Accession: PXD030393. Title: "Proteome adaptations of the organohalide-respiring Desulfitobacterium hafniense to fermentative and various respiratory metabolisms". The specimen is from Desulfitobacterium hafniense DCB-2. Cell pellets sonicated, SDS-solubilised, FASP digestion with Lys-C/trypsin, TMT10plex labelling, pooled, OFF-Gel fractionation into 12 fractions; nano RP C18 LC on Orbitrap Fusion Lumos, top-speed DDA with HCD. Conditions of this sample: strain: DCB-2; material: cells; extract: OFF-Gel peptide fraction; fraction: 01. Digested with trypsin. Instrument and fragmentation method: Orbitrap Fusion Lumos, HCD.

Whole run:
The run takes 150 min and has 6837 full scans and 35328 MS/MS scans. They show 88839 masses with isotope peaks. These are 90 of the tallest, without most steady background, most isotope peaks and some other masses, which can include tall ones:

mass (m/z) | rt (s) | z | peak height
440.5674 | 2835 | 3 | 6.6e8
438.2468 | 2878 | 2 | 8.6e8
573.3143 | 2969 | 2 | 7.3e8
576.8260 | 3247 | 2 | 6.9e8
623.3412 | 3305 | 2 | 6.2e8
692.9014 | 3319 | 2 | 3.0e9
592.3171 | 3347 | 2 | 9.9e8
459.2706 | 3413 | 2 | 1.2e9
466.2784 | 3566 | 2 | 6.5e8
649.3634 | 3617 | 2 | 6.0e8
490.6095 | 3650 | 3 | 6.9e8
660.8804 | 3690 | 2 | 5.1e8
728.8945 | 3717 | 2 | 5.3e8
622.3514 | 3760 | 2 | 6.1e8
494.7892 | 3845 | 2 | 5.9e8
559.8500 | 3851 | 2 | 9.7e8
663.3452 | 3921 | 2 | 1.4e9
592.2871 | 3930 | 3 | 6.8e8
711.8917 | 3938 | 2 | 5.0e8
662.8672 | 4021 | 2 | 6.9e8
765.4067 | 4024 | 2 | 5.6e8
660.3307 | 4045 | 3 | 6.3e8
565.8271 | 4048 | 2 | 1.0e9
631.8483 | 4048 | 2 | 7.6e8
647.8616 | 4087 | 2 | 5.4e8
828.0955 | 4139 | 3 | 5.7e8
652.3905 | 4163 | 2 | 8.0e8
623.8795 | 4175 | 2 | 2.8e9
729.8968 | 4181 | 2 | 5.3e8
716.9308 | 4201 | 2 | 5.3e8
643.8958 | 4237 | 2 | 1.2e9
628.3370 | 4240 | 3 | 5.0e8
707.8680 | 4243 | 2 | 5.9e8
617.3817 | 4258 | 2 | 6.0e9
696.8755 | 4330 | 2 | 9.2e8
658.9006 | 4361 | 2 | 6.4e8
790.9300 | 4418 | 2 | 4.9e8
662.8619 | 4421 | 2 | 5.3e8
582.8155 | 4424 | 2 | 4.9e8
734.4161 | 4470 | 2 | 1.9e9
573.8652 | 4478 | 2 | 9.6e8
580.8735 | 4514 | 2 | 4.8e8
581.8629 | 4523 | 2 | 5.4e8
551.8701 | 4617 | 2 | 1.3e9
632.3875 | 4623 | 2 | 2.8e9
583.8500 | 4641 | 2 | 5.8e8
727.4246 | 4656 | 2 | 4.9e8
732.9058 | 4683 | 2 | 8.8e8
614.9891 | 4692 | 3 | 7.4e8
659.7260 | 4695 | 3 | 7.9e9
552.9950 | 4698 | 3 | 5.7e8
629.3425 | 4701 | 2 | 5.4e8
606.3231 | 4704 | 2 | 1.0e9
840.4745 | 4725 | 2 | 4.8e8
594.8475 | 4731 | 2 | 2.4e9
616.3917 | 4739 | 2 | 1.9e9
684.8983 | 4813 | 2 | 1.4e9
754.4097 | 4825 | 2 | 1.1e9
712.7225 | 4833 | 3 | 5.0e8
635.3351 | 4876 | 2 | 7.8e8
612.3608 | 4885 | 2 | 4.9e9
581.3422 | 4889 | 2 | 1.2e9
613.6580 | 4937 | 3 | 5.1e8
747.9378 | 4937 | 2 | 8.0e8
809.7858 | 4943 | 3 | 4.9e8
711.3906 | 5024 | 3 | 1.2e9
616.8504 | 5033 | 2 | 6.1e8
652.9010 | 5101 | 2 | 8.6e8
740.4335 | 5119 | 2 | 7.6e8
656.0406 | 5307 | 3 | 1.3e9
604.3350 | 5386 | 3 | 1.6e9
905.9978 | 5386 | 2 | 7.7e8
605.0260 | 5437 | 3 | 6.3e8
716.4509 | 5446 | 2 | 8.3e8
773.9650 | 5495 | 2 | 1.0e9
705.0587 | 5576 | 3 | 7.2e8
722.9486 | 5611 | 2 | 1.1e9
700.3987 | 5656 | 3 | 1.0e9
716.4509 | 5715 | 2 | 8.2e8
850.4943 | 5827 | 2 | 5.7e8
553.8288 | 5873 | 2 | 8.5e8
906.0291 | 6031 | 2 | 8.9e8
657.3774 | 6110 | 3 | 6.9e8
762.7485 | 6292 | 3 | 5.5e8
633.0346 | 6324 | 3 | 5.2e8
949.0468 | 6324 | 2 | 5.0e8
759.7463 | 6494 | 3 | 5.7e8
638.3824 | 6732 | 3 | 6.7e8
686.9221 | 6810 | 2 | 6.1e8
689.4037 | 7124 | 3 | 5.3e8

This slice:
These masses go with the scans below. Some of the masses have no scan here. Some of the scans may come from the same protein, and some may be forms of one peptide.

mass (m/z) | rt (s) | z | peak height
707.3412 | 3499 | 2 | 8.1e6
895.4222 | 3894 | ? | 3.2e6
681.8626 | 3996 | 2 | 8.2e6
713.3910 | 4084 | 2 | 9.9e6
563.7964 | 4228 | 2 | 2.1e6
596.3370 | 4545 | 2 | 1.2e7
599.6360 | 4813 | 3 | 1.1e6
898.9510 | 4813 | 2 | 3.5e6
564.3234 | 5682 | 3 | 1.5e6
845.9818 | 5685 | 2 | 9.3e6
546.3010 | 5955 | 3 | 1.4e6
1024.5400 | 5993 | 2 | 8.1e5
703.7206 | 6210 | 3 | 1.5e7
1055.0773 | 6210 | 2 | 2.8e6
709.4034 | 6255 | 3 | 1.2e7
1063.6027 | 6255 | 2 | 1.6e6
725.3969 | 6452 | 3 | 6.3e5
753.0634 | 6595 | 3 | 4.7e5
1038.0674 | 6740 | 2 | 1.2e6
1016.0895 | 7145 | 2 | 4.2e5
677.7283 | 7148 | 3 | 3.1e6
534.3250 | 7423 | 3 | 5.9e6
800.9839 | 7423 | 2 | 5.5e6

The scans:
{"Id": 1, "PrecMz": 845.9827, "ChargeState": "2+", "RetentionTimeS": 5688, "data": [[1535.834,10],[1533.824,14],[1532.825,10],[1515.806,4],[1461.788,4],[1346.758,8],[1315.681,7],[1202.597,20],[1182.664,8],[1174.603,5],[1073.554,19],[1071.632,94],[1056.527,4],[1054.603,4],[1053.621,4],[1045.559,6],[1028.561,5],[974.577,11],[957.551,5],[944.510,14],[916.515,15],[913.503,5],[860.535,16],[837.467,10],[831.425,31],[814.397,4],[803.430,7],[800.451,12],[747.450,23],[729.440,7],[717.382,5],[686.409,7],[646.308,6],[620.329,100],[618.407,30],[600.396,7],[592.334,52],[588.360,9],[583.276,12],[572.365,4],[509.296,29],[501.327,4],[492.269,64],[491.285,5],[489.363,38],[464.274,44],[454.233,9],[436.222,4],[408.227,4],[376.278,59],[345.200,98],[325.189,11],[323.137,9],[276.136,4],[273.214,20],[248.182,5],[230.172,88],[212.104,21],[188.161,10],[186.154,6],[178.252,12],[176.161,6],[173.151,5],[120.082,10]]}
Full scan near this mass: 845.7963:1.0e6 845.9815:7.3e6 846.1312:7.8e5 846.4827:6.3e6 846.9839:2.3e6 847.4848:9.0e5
Proposed sequence: [TMT6plex]-DFQPNLEELK[TMT6plex]
Est. probability: 0.99
Peak labels:
y1: 376.28
y2: 489.36
y3: 618.41
y4: 747.45
y5: 860.54
y6: 974.58
y7: 1071.63
y9: 1346.76
b1: 345.20
b2: 492.27
b3: 620.33
b4: 717.38
b5: 831.43
b6: 944.51
b7: 1073.55
b8: 1202.60
b9: 1315.68
y3-H2O: 600.40
y4-H2O: 729.44
y6-NH3: 957.55
y7-H2O: 1053.62
y7-NH3: 1054.60
y8-NH3: 1182.66
b5-NH3: 814.40
b7-NH3: 1056.53
a2: 464.27
a3: 592.33
a5: 803.43
a6: 916.52
a7: 1045.56
a8: 1174.60
precursor-NH3^2+: 837.47
internal PN: 212.10
internal FQ: 276.14
internal PNL: 325.19
internal PNLE: 454.23
internal PNLEE: 583.28
imm(F): 120.08
tag ion: 230.17

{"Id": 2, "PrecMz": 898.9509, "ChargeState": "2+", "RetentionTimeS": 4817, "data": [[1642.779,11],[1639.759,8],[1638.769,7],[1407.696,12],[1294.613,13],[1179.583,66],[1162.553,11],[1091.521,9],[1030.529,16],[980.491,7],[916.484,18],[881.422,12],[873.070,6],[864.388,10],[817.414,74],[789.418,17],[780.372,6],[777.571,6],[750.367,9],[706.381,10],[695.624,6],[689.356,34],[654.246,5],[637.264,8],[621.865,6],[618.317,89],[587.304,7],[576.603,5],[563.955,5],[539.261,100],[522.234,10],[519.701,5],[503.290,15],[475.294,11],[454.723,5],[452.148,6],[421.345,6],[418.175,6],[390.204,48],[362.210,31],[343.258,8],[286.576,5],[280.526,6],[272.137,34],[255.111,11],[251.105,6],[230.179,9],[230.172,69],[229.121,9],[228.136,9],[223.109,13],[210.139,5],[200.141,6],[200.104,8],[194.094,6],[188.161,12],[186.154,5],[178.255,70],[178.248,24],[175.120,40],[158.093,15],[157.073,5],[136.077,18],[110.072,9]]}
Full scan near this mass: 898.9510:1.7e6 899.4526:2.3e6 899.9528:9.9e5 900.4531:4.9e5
Proposed sequence: [TMT6plex]-C[Carbamidomethyl]LDAQVNLDSYNR
Est. probability: 0.99
Peak labels:
y1: 175.12
y4: 539.26
y7: 881.42
y8: 980.49
y10: 1179.58
y11: 1294.61
y12: 1407.70
b1: 390.20
b2: 503.29
b3: 618.32
b4: 689.36
b5: 817.41
b6: 916.48
b7: 1030.53
y1-NH3: 158.09
y2-NH3: 272.14
y4-NH3: 522.23
y5-NH3: 637.26
y7-NH3: 864.39
y9-NH3: 1091.52
y10-NH3: 1162.55
a1: 362.21
a2: 475.29
a5: 789.42
internal AQ: 200.10
internal QV-CO: 200.14
internal SY-CO: 223.11
internal QV: 228.14
internal LD: 229.12
internal SY: 251.11
imm(Y): 136.08
tag ion: 230.17

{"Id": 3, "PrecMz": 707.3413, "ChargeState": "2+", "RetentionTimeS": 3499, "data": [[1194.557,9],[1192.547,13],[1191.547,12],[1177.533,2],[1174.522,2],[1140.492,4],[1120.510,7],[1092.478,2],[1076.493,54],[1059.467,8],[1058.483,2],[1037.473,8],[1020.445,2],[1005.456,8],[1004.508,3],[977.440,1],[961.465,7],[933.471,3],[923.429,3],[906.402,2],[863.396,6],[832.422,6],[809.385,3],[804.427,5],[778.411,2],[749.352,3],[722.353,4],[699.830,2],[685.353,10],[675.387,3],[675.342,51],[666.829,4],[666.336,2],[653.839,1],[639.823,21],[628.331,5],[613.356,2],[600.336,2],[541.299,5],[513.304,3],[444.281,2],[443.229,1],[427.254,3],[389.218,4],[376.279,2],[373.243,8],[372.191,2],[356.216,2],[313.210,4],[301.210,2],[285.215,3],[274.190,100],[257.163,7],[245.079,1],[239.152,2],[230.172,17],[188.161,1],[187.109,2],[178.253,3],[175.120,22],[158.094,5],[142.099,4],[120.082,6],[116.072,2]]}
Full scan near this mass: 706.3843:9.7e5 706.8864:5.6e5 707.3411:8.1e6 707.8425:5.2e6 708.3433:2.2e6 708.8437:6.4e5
Proposed sequence: [TMT6plex]-M[Oxidation]NNSGFEDVR
Est. probability: 0.99
Peak labels:
y1: 175.12
y2: 274.19
y3: 389.22
y6: 722.35
y7: 809.39
y8: 923.43
y9: 1037.47
b5: 749.35
b8: 1140.49
y1-NH3: 158.09
y2-NH3: 257.16
y3-NH3: 372.19
y8-NH3: 906.40
y9-NH3: 1020.45
b2-CH4SO: 427.25
b3-CH4SO: 541.30
b4-CH4SO: 628.33
b5-CH4SO: 685.35
b6-CH4SO: 832.42
b7-CH4SO: 961.47
b8-CH4SO: 1076.49
precursor-CH4SO^2+: 675.34
imm(F): 120.08
tag ion: 230.17

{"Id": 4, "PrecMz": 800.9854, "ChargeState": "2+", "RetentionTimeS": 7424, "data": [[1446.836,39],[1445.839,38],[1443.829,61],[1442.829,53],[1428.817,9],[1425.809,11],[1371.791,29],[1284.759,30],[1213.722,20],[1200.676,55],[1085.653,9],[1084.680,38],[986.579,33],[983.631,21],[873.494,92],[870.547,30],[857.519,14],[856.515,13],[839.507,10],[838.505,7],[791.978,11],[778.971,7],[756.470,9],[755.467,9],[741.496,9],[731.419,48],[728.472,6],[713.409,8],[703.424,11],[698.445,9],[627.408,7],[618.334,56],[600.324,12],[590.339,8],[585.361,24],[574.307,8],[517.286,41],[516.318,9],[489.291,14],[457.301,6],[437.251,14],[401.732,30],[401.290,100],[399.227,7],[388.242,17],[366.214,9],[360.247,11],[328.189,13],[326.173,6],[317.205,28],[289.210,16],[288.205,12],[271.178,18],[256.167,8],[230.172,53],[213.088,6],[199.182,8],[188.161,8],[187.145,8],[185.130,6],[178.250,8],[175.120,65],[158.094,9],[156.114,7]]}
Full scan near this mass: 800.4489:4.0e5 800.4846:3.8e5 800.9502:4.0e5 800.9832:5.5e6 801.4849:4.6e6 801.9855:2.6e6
Proposed sequence: [TMT6plex]-SAETIAALVDILR
Est. probability: 0.99
Peak labels:
y1: 175.12
y2: 288.21
y3: 401.29
y4: 516.32
y6: 728.47
y8: 870.55
y9: 983.63
y10: 1084.68
y11: 1213.72
y12: 1284.76
b1: 317.21
b2: 388.24
b3: 517.29
b4: 618.33
b5: 731.42
b7: 873.49
b8: 986.58
b9: 1085.65
b10: 1200.68
y1-NH3: 158.09
y2-NH3: 271.18
b4-H2O: 600.32
b5-H2O: 713.41
a1: 289.21
a2: 360.25
a3: 489.29
a4: 590.34
a5: 703.42
precursor-H2O^2+: 791.98
internal IA: 185.13
internal IAA: 256.17
internal LVD: 328.19
internal ALVD: 399.23
tag ion: 230.17

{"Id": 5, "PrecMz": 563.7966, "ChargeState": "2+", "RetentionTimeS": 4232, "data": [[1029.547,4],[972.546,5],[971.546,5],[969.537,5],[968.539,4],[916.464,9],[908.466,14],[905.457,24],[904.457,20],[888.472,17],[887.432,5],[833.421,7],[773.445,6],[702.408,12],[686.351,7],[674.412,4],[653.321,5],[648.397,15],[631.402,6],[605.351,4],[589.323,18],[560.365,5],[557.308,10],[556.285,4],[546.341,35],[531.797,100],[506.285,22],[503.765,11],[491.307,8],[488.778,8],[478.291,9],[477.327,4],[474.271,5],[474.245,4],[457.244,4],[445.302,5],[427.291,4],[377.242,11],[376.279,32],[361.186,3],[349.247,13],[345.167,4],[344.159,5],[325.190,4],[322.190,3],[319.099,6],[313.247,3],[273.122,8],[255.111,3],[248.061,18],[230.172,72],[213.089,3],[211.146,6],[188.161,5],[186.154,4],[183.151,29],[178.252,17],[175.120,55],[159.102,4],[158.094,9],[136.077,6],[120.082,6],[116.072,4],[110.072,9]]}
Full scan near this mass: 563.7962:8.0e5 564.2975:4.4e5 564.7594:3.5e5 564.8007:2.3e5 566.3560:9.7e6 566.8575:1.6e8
Proposed sequence: [TMT6plex]-FEM[Oxidation]IADR
Est. probability: 0.99
Peak labels:
y1: 175.12
y3: 361.19
y4: 474.27
b1: 377.24
b2: 506.29
b3: 653.32
y1-NH3: 158.09
y2-NH3: 273.12
y3-NH3: 344.16
y4-NH3: 457.24
y5-CH4SO: 557.31
y6-CH4SO: 686.35
b3-CH4SO: 589.32
b4-CH4SO: 702.41
b5-CH4SO: 773.45
b6-CH4SO: 888.47
a1: 349.25
a2: 478.29
precursor-CH4SO^2+: 531.80
imm(F): 120.08
tag ion: 230.17

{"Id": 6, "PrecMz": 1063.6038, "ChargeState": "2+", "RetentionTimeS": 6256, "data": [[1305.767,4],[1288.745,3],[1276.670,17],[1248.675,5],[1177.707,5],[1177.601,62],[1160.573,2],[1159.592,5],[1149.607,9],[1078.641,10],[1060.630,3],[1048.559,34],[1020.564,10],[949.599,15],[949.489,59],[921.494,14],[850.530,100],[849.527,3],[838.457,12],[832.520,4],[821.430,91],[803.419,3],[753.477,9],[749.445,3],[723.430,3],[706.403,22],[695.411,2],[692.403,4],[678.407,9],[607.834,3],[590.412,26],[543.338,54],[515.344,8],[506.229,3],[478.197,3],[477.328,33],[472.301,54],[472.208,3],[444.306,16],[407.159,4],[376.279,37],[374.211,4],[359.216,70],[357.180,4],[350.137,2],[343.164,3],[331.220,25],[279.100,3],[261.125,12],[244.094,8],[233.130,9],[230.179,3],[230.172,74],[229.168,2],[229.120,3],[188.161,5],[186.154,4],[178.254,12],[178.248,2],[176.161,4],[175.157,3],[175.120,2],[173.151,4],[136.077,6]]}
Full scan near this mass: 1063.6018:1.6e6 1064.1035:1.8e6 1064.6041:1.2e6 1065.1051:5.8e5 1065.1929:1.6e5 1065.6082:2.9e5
Proposed sequence: [TMT6plex]-ELAYDQVEVPYLTK[TMT6plex]
Est. probability: 0.99
Peak labels:
y1: 376.28
y2: 477.33
y3: 590.41
y4: 753.48
y5: 850.53
y6: 949.60
y7: 1078.64
y8: 1177.71
y9: 1305.77
b1: 359.22
b2: 472.30
b3: 543.34
b4: 706.40
b5: 821.43
b6: 949.49
b7: 1048.56
b8: 1177.60
b9: 1276.67
y5-H2O: 832.52
y7-H2O: 1060.63
y9-NH3: 1288.75
b5-H2O: 803.42
b8-H2O: 1159.59
b8-NH3: 1160.57
a1: 331.22
a2: 444.31
a3: 515.34
a4: 678.41
a6: 921.49
a7: 1020.56
a8: 1149.61
a9: 1248.68
internal VE: 229.12
internal PY-CO: 233.13
internal DQ: 244.09
internal PY: 261.13
internal YD: 279.10
internal DQV: 343.16
internal AYD: 350.14
internal QVE: 357.18
internal PYL: 374.21
internal YDQ: 407.16
internal DQVE: 472.21
internal AYDQ: 478.20
internal YDQV: 506.23
imm(Y): 136.08
tag ion: 230.17

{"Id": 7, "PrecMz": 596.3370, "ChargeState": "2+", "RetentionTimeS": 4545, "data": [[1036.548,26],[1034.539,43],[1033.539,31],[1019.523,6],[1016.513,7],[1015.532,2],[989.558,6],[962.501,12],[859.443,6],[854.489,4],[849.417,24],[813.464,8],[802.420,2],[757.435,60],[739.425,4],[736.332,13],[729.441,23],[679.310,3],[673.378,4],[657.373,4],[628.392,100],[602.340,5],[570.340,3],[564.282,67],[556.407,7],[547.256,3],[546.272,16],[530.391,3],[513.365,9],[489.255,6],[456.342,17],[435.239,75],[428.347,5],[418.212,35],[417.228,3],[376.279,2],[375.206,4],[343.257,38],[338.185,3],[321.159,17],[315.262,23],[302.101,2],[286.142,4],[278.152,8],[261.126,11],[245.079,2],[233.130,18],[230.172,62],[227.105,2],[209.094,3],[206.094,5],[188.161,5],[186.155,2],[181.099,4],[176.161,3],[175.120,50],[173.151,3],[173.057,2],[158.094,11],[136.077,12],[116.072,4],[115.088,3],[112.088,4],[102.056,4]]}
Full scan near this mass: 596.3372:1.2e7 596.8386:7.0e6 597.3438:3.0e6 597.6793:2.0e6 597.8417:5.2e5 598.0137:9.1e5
Proposed sequence: [TMT6plex]-LIGDEPYR
Est. probability: 0.99
Peak labels:
y1: 175.12
y2: 338.19
y3: 435.24
y4: 564.28
y5: 679.31
y6: 736.33
y7: 849.42
b1: 343.26
b2: 456.34
b3: 513.37
b4: 628.39
b5: 757.44
b6: 854.49
y1-NH3: 158.09
y2-NH3: 321.16
y3-H2O: 417.23
y3-NH3: 418.21
y4-H2O: 546.27
y4-NH3: 547.26
b5-H2O: 739.43
a1: 315.26
a2: 428.35
a5: 729.44
internal GD: 173.06
internal EP-H2O: 209.09
internal EP: 227.11
internal PY-CO: 233.13
internal DE: 245.08
internal PY: 261.13
internal IGD: 286.14
internal GDE: 302.10
imm(E): 102.06
imm(R-NH3): 112.09
imm(Y): 136.08
tag ion: 230.17

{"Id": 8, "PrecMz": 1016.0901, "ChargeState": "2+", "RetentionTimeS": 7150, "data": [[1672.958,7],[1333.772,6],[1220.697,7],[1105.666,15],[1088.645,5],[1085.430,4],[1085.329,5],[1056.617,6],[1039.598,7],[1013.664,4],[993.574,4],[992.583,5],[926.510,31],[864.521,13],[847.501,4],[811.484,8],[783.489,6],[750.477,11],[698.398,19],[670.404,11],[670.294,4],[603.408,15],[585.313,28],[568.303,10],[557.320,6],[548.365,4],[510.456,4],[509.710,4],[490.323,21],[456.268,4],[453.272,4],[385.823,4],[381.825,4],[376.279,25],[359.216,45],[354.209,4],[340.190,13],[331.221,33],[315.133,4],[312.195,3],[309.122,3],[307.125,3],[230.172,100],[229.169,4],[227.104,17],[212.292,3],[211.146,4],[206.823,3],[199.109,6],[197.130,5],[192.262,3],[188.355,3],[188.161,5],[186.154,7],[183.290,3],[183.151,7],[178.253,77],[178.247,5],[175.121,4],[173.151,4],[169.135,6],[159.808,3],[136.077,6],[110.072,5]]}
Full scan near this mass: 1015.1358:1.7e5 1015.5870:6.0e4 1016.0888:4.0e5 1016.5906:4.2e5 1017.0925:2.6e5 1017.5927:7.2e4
Proposed sequence: [TMT6plex]-EPEIIDLQNFLNK[TMT6plex]
Est. probability: 0.99
Peak labels:
y1: 376.28
y2: 490.32
y3: 603.41
y4: 750.48
y5: 864.52
y6: 992.58
y7: 1105.67
y8: 1220.70
y9: 1333.77
y12: 1672.96
b1: 359.22
b2: 456.27
b3: 585.31
b4: 698.40
b5: 811.48
b6: 926.51
b7: 1039.60
y5-NH3: 847.50
y7-NH3: 1088.65
a1: 331.22
a3: 557.32
a4: 670.40
a5: 783.49
internal PE-CO: 199.11
internal PE: 227.10
internal PEI: 340.19
internal PEII: 453.27
internal PEIID: 568.30
tag ion: 230.17

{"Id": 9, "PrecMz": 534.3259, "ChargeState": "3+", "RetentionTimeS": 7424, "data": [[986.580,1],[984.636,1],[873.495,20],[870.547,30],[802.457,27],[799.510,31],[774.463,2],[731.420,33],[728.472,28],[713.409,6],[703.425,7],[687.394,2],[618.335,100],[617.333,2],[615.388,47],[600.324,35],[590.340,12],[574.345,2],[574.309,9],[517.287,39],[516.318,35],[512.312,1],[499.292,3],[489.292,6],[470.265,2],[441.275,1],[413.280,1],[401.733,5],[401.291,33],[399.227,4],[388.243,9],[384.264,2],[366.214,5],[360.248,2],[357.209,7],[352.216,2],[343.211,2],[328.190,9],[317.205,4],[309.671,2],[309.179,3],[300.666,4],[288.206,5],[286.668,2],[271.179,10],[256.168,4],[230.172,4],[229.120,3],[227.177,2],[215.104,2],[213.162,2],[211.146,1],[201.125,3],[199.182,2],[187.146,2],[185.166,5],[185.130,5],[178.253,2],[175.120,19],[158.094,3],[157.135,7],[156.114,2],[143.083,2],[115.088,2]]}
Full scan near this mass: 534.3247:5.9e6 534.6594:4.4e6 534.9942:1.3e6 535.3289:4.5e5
Same neutral mass as scan 4, at another charge and at about the same time. Recurring here: that scan's b7, b8, y1, y2, y3, y4, y6 and y8.
Proposed sequence: [TMT6plex]-SAETIAALVDILR
Est. probability: 0.99
Peak labels:
y1: 175.12
y2: 288.21
y3: 401.29
y4: 516.32
y5: 615.39
y6: 728.47
y7: 799.51
y8: 870.55
b1: 317.21
b2: 388.24
b3: 517.29
b4: 618.34
b5: 731.42
b6: 802.46
b7: 873.50
b8: 986.58
y1-NH3: 158.09
y2-NH3: 271.18
y3-NH3: 384.26
y4-NH3: 499.29
b4-H2O: 600.32
b5-H2O: 713.41
a2: 360.25
a3: 489.29
a4: 590.34
a5: 703.43
a6: 774.46
internal AA-CO: 115.09
internal AA: 143.08
internal IA-CO: 157.14
internal IA: 185.13
internal LV-CO: 185.17
internal IL-CO: 199.18
internal DI-CO: 201.13
internal LV: 213.16
internal VD: 215.10
internal IL: 227.18
internal DI: 229.12
internal IAA: 256.17
internal LVD: 328.19
internal ALVD: 399.23
internal LVDI: 441.28
tag ion: 230.17

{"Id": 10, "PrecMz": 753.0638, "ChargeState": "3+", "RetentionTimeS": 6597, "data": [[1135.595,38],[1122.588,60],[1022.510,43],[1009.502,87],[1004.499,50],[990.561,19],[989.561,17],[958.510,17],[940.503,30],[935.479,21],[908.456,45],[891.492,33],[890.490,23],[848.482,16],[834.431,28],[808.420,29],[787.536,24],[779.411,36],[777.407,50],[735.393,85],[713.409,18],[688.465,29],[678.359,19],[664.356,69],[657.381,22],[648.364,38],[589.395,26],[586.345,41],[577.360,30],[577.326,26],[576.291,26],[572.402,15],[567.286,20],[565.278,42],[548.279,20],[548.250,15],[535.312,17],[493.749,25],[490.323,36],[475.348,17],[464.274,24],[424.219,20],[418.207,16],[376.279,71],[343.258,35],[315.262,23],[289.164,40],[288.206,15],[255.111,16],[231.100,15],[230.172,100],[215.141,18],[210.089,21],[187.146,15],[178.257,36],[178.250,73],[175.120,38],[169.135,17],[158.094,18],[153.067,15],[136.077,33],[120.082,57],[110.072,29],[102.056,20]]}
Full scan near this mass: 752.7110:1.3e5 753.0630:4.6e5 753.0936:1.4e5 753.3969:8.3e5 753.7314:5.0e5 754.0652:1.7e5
Proposed sequence: [TMT6plex]-LSM[Oxidation]AEGTSIITETIFENR
Est. probability: 0.99
Peak labels:
y1: 175.12
y2: 289.16
y3: 418.21
y4: 565.28
y5: 678.36
y6: 779.41
y7: 908.46
y8: 1009.50
y9: 1122.59
b1: 343.26
b3: 577.33
b4: 648.36
b5: 777.41
b6: 834.43
b7: 935.48
b8: 1022.51
b9: 1135.60
y1-NH3: 158.09
y4-NH3: 548.25
b5-CH4SO: 713.41
b8-CH4SO: 958.51
b8-H2O: 1004.50
a1: 315.26
imm(E): 102.06
imm(F): 120.08
tag ion: 230.17

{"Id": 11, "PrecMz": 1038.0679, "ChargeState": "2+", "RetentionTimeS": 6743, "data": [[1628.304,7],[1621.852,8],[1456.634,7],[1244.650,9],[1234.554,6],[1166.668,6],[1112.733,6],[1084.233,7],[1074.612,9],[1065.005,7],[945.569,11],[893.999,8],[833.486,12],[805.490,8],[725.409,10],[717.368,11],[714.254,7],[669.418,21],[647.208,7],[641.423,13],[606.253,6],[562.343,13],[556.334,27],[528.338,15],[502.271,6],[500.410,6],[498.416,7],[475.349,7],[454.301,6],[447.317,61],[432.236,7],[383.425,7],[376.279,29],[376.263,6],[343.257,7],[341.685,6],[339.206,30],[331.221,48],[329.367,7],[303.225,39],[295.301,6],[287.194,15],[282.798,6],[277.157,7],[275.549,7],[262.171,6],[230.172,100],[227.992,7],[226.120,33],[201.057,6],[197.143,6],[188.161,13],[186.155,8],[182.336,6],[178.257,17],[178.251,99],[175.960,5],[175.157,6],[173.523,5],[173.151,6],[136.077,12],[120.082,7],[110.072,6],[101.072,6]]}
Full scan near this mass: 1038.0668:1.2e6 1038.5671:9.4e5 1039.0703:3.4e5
Proposed sequence: [TMT6plex]-TPQLYLEEFYDAK[TMT6plex]
Est. probability: 0.99
Peak labels:
y1: 376.28
y2: 447.32
y3: 562.34
y4: 725.41
b1: 331.22
b3: 556.33
b4: 669.42
b6: 945.57
b7: 1074.61
a1: 303.23
a3: 528.34
a4: 641.42
internal PQL: 339.21
internal PQLY: 502.27
imm(Q): 101.07
imm(F): 120.08
imm(Y): 136.08
tag ion: 230.17

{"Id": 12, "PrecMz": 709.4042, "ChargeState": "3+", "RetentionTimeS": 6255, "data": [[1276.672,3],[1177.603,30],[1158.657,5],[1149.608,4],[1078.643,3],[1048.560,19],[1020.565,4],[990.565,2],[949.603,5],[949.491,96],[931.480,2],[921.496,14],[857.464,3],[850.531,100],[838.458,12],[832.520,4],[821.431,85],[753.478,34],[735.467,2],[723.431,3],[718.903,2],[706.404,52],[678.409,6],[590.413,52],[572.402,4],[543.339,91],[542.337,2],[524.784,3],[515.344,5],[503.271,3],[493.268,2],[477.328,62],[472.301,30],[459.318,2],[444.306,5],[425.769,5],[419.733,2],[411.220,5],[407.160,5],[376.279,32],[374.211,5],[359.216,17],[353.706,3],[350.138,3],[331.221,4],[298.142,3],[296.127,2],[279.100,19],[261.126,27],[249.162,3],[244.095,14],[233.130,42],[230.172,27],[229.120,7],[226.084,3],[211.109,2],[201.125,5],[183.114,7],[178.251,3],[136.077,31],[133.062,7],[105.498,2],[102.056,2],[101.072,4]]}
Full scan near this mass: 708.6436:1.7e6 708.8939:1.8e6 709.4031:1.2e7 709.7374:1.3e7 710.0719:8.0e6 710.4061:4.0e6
Same neutral mass as scan 6, at another charge and at about the same time. Shared peaks include that scan's b9, y1, y2, y3, y4, y5, y6 and y7.
Proposed sequence: [TMT6plex]-ELAYDQVEVPYLTK[TMT6plex]
Est. probability: 0.99
Peak labels:
y1: 376.28
y2: 477.33
y3: 590.41
y4: 753.48
y5: 850.53
y5^2+: 425.77
y6: 949.60
y7: 1078.64
b1: 359.22
b2: 472.30
b3: 543.34
b4: 706.40
b5: 821.43
b6: 949.49
b7: 1048.56
b8: 1177.60
b9: 1276.67
y2-H2O: 459.32
y3-H2O: 572.40
y4-H2O: 735.47
y5-H2O: 832.52
b6-H2O: 931.48
a1: 331.22
a2: 444.31
a3: 515.34
a4: 678.41
a6: 921.50
a7: 1020.57
a8: 1149.61
internal VE-CO: 201.13
internal VE-H2O: 211.11
internal VE: 229.12
internal PY-CO: 233.13
internal DQ: 244.10
internal PY: 261.13
internal YD: 279.10
internal AYD: 350.14
internal PYL: 374.21
internal YDQ: 407.16
imm(Q): 101.07
imm(E): 102.06
imm(Y): 136.08
tag ion: 230.17

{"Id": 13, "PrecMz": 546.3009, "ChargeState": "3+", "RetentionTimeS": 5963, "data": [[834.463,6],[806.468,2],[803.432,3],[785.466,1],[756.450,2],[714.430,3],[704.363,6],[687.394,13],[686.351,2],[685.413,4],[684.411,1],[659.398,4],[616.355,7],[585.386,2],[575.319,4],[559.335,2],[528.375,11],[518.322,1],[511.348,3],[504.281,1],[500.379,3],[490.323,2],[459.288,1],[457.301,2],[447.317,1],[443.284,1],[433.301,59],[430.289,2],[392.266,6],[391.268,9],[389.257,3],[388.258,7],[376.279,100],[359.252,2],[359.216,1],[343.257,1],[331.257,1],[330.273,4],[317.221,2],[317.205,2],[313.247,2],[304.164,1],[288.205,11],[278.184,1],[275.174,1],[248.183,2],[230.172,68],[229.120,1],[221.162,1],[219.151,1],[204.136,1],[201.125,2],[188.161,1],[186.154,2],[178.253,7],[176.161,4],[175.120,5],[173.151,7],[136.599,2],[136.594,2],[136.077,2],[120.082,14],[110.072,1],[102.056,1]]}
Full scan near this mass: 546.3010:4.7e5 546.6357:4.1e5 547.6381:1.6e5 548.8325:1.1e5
Proposed sequence: [TMT6plex]-SLEGAFVEATDLR
Est. probability: 0.99
Peak labels:
y1: 175.12
y2: 288.21
y4: 504.28
y5: 575.32
y6: 704.36
y7: 803.43
b1: 317.21
b2: 430.29
b3: 559.34
b4: 616.36
b5: 687.39
b6: 834.46
y6-H2O: 686.35
a5: 659.40
a6: 806.47
imm(E): 102.06
imm(F): 120.08
tag ion: 230.17

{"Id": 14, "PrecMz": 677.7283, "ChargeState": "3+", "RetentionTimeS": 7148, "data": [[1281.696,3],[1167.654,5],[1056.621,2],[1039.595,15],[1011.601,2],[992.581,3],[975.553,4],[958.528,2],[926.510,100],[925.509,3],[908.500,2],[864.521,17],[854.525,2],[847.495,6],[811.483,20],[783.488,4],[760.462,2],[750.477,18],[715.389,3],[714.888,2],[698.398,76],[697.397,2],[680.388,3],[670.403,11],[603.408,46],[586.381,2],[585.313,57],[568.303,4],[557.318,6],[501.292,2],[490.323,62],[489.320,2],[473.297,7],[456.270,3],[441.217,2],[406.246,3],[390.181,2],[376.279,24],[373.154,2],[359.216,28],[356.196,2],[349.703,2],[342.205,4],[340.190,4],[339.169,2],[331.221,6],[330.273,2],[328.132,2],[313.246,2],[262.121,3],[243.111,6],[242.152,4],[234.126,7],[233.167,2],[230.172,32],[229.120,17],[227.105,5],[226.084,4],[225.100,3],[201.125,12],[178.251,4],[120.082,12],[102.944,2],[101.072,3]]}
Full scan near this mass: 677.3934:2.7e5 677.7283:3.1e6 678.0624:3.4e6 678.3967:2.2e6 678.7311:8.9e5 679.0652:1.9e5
Same neutral mass as scan 8, in a different charge state and at about the same time. Shared peaks include scan 8's b6, b7, y1, y2, y3, y4, y5 and y6.
Proposed sequence: [TMT6plex]-EPEIIDLQNFLNK[TMT6plex]
Est. probability: 0.99
Peak labels:
y1: 376.28
y2: 490.32
y3: 603.41
y4: 750.48
y5: 864.52
y6: 992.58
b1: 359.22
b2: 456.27
b3: 585.31
b4: 698.40
b5: 811.48
b6: 926.51
b7: 1039.60
b8: 1167.65
b9: 1281.70
y2-NH3: 473.30
y3-NH3: 586.38
y5-NH3: 847.50
y6-NH3: 975.55
b4-H2O: 680.39
b6-H2O: 908.50
a1: 331.22
a3: 557.32
a4: 670.40
a5: 783.49
a7: 1011.60
internal ID-CO: 201.13
internal PE: 227.11
internal ID: 229.12
internal NF-CO: 234.13
internal LQ: 242.15
internal QN: 243.11
internal NF: 262.12
internal PEI: 340.19
internal IID: 342.21
internal LQN: 356.20
internal QNF: 390.18
internal PEIID: 568.30
imm(Q): 101.07
imm(F): 120.08
tag ion: 230.17

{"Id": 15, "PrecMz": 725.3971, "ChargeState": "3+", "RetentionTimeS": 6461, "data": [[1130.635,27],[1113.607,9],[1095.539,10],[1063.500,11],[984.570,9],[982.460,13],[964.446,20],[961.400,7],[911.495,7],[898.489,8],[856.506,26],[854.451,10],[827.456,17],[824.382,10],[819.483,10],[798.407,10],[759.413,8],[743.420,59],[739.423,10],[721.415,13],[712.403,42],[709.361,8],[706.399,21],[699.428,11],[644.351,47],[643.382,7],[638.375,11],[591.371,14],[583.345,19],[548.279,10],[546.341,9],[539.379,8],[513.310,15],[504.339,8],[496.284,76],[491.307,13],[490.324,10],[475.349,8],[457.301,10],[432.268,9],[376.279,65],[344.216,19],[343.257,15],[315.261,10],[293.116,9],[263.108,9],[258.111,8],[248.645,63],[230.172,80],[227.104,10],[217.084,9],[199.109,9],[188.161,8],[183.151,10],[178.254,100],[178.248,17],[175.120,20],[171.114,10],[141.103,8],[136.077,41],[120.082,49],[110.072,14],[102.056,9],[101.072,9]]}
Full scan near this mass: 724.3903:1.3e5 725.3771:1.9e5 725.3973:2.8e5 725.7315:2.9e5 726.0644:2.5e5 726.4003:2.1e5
Proposed sequence: [TMT6plex]-FM[Oxidation]GQDASLFILDSQK[TMT6plex]
Est. probability: 0.99
Peak labels:
y1: 376.28
y2: 504.34
y3: 591.37
y4: 706.40
y5: 819.48
b4: 709.36
b5: 824.38
b7: 982.46
b8: 1095.54
b7-H2O: 964.45
a2: 496.28
imm(Q): 101.07
imm(F): 120.08
tag ion: 230.17

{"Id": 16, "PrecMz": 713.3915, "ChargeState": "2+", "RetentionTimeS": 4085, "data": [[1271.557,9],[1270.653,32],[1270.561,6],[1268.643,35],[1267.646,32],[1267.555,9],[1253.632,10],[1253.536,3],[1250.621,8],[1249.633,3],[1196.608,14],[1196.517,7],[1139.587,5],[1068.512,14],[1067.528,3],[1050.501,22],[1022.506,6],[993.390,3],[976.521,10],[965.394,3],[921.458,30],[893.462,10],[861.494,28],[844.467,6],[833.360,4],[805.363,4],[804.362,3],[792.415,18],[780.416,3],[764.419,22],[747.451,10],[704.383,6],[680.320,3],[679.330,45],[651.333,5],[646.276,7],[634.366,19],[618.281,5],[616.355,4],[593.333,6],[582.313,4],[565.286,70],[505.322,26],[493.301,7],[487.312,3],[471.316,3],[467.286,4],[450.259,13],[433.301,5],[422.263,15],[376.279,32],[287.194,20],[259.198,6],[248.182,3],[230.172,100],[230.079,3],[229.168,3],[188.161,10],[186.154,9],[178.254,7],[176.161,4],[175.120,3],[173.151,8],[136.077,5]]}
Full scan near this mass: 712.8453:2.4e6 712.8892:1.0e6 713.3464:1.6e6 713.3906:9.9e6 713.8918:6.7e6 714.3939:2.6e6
Proposed sequence: [TMT6plex]-GYDNLEEK[TMT6plex]
Est. probability: 0.99
Peak labels:
y1: 376.28
y2: 505.32
y3: 634.37
y4: 747.45
y5: 861.49
y6: 976.52
y7: 1139.59
b1: 287.19
b2: 450.26
b3: 565.29
b4: 679.33
b5: 792.42
b6: 921.46
b7: 1050.50
y2-H2O: 487.31
y3-H2O: 616.36
y5-NH3: 844.47
a1: 259.20
a2: 422.26
a4: 651.33
a5: 764.42
a6: 893.46
a7: 1022.51
precursor-H2O^2+: 704.38
internal DN: 230.08
imm(Y): 136.08
tag ion: 230.17

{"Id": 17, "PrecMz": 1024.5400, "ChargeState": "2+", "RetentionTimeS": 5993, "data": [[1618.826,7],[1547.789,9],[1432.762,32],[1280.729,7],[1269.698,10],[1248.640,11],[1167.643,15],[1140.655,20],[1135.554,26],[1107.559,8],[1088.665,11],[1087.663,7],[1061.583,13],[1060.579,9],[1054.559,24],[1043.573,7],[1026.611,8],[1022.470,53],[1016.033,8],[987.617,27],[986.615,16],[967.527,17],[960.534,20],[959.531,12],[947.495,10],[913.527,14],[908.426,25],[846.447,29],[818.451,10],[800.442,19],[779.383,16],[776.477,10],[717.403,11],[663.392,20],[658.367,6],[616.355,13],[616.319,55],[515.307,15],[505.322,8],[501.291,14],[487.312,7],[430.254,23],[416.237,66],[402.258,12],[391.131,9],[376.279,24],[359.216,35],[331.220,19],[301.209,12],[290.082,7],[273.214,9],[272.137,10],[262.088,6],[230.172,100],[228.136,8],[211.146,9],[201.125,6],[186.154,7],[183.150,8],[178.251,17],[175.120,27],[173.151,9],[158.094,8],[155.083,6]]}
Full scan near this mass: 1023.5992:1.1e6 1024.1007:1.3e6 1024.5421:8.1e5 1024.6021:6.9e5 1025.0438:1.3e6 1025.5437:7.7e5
Proposed sequence: [TMT6plex]-EAADYENLIAAANIANR
Est. probability: 0.99
Peak labels:
y1: 175.12
y6: 658.37
y8: 800.44
y9: 913.53
y10: 1026.61
y11: 1140.66
y12: 1269.70
y13: 1432.76
y14: 1547.79
y15: 1618.83
b1: 359.22
b2: 430.25
b3: 501.29
b4: 616.32
b5: 779.38
b6: 908.43
b7: 1022.47
b8: 1135.55
b9: 1248.64
y1-NH3: 158.09
y2-NH3: 272.14
a1: 331.22
a2: 402.26
a8: 1107.56
precursor-NH3^2+: 1016.03
internal NL: 228.14
tag ion: 230.17
Further peaks fit a co-eluting peptide: [TMT6plex]-ADVTTEITPLIGTEK[TMT6plex] (2+, m/z 1023.60): y1 376.28, b2 416.24, y2 505.32, b3 515.31, b4 616.36, y4 663.39, b5 717.40, y5 776.48, b6 846.45, b7 959.53, y7 986.62, b8 1060.58, y8 1087.66

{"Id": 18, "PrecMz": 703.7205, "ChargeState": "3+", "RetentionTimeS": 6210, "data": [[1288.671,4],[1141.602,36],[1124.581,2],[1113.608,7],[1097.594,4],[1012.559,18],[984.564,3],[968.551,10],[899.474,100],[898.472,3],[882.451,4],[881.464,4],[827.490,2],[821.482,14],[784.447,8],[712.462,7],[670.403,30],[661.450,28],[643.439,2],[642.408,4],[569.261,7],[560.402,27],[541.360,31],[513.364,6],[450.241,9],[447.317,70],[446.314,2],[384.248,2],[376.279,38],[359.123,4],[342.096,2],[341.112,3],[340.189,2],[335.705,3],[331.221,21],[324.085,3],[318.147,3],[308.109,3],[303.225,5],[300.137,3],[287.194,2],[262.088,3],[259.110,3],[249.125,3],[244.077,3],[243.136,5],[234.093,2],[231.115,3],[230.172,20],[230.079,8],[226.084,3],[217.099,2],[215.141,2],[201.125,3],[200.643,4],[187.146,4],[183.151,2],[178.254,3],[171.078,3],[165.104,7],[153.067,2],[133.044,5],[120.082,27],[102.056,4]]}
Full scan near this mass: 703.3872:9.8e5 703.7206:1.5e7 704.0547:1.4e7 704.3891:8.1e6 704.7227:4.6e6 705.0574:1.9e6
Proposed sequence: [TMT6plex]-TPLENDLEFC[Carbamidomethyl]TLAK[TMT6plex]
Est. probability: 0.99
Peak labels:
y1: 376.28
y2: 447.32
y3: 560.40
y4: 661.45
y5: 821.48
y6: 968.55
y7: 1097.59
b1: 331.22
b3: 541.36
b4: 670.40
b5: 784.45
b6: 899.47
b7: 1012.56
b8: 1141.60
b9: 1288.67
y4-H2O: 643.44
b6-H2O: 881.46
b6-NH3: 882.45
b8-NH3: 1124.58
a1: 303.23
a3: 513.36
a4: 642.41
a7: 984.56
a8: 1113.61
internal TL-CO: 187.15
internal TL: 215.14
internal ND: 230.08
internal C[Carbamidomethyl]T-CO: 234.09
internal LE: 243.14
internal C[Carbamidomethyl]T-H2O: 244.08
internal C[Carbamidomethyl]T: 262.09
internal FC[Carbamidomethyl]: 308.11
internal PLE: 340.19
internal END-H2O: 341.11
internal END: 359.12
internal PLEND: 569.26
imm(E): 102.06
imm(F): 120.08
imm(C(cam)): 133.04
tag ion: 230.17

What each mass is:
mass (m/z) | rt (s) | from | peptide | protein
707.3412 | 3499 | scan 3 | [TMT6plex]-M[Oxidation]NNSGFEDVR | Aminotransferase (B8FTA8)
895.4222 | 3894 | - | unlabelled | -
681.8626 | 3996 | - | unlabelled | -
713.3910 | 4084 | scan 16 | [TMT6plex]-GYDNLEEK[TMT6plex] | murA
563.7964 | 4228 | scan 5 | [TMT6plex]-FEM[Oxidation]IADR | Methyltransferase type 12 (B8FPH0)
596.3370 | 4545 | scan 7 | [TMT6plex]-LIGDEPYR | Aminotransferase (B8FTA8)
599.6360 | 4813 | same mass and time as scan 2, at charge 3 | [TMT6plex]-C[Carbamidomethyl]LDAQVNLDSYNR | Aminotransferase (B8FTA8)
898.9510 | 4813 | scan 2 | [TMT6plex]-C[Carbamidomethyl]LDAQVNLDSYNR | Aminotransferase (B8FTA8)
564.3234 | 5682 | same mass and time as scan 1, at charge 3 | [TMT6plex]-DFQPNLEELK[TMT6plex] | Aminotransferase (B8FTA8)
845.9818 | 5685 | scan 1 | [TMT6plex]-DFQPNLEELK[TMT6plex] | Aminotransferase (B8FTA8)
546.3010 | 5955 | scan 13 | [TMT6plex]-SLEGAFVEATDLR | murA
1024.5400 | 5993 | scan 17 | [TMT6plex]-EAADYENLIAAANIANR | Aminotransferase (B8FTA8)
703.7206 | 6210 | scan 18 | [TMT6plex]-TPLENDLEFC[Carbamidomethyl]TLAK[TMT6plex] | Aminotransferase (B8FTA8)
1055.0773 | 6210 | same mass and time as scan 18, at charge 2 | [TMT6plex]-TPLENDLEFC[Carbamidomethyl]TLAK[TMT6plex] | Aminotransferase (B8FTA8)
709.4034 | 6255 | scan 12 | [TMT6plex]-ELAYDQVEVPYLTK[TMT6plex] | Aminotransferase (B8FTA8)
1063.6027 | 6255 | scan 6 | [TMT6plex]-ELAYDQVEVPYLTK[TMT6plex] | Aminotransferase (B8FTA8)
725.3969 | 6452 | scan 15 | [TMT6plex]-FM[Oxidation]GQDASLFILDSQK[TMT6plex] | Methyltransferase type 12 (B8FPH0)
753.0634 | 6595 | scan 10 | [TMT6plex]-LSM[Oxidation]AEGTSIITETIFENR | murA
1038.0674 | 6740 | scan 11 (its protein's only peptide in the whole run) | [TMT6plex]-TPQLYLEEFYDAK[TMT6plex] | TPM domain-containing protein (B8G039) (rests on one peptide)
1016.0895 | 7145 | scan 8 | [TMT6plex]-EPEIIDLQNFLNK[TMT6plex] | murA
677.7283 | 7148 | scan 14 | [TMT6plex]-EPEIIDLQNFLNK[TMT6plex] | murA
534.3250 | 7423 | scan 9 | [TMT6plex]-SAETIAALVDILR | Aminotransferase (B8FTA8)
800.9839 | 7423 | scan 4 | [TMT6plex]-SAETIAALVDILR | Aminotransferase (B8FTA8)

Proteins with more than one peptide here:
- Scans 1, 2, 3, 4, 6, 7, 9, 12, 17 and 18: 8 peptides of Aminotransferase (Dhaf_2311, B8FTA8). These scans cover residues 71-80, 154-163, 187-199, 211-232, 262-278, 296-308 and 337-350 of its 398 residues.
- Scans 5 and 15: 2 peptides of Methyltransferase type 12 (Dhaf_1649, B8FPH0). These scans cover residues 7-13 and 185-199 of its 200 residues.
- Scans 8, 10, 13, 14 and 16: 4 peptides of UDP-N-acetylglucosamine 1-carboxyvinyltransferase (murA, B8FT54). These scans cover residues 190-202, 315-332, 360-372 and 399-406 of its 419 residues.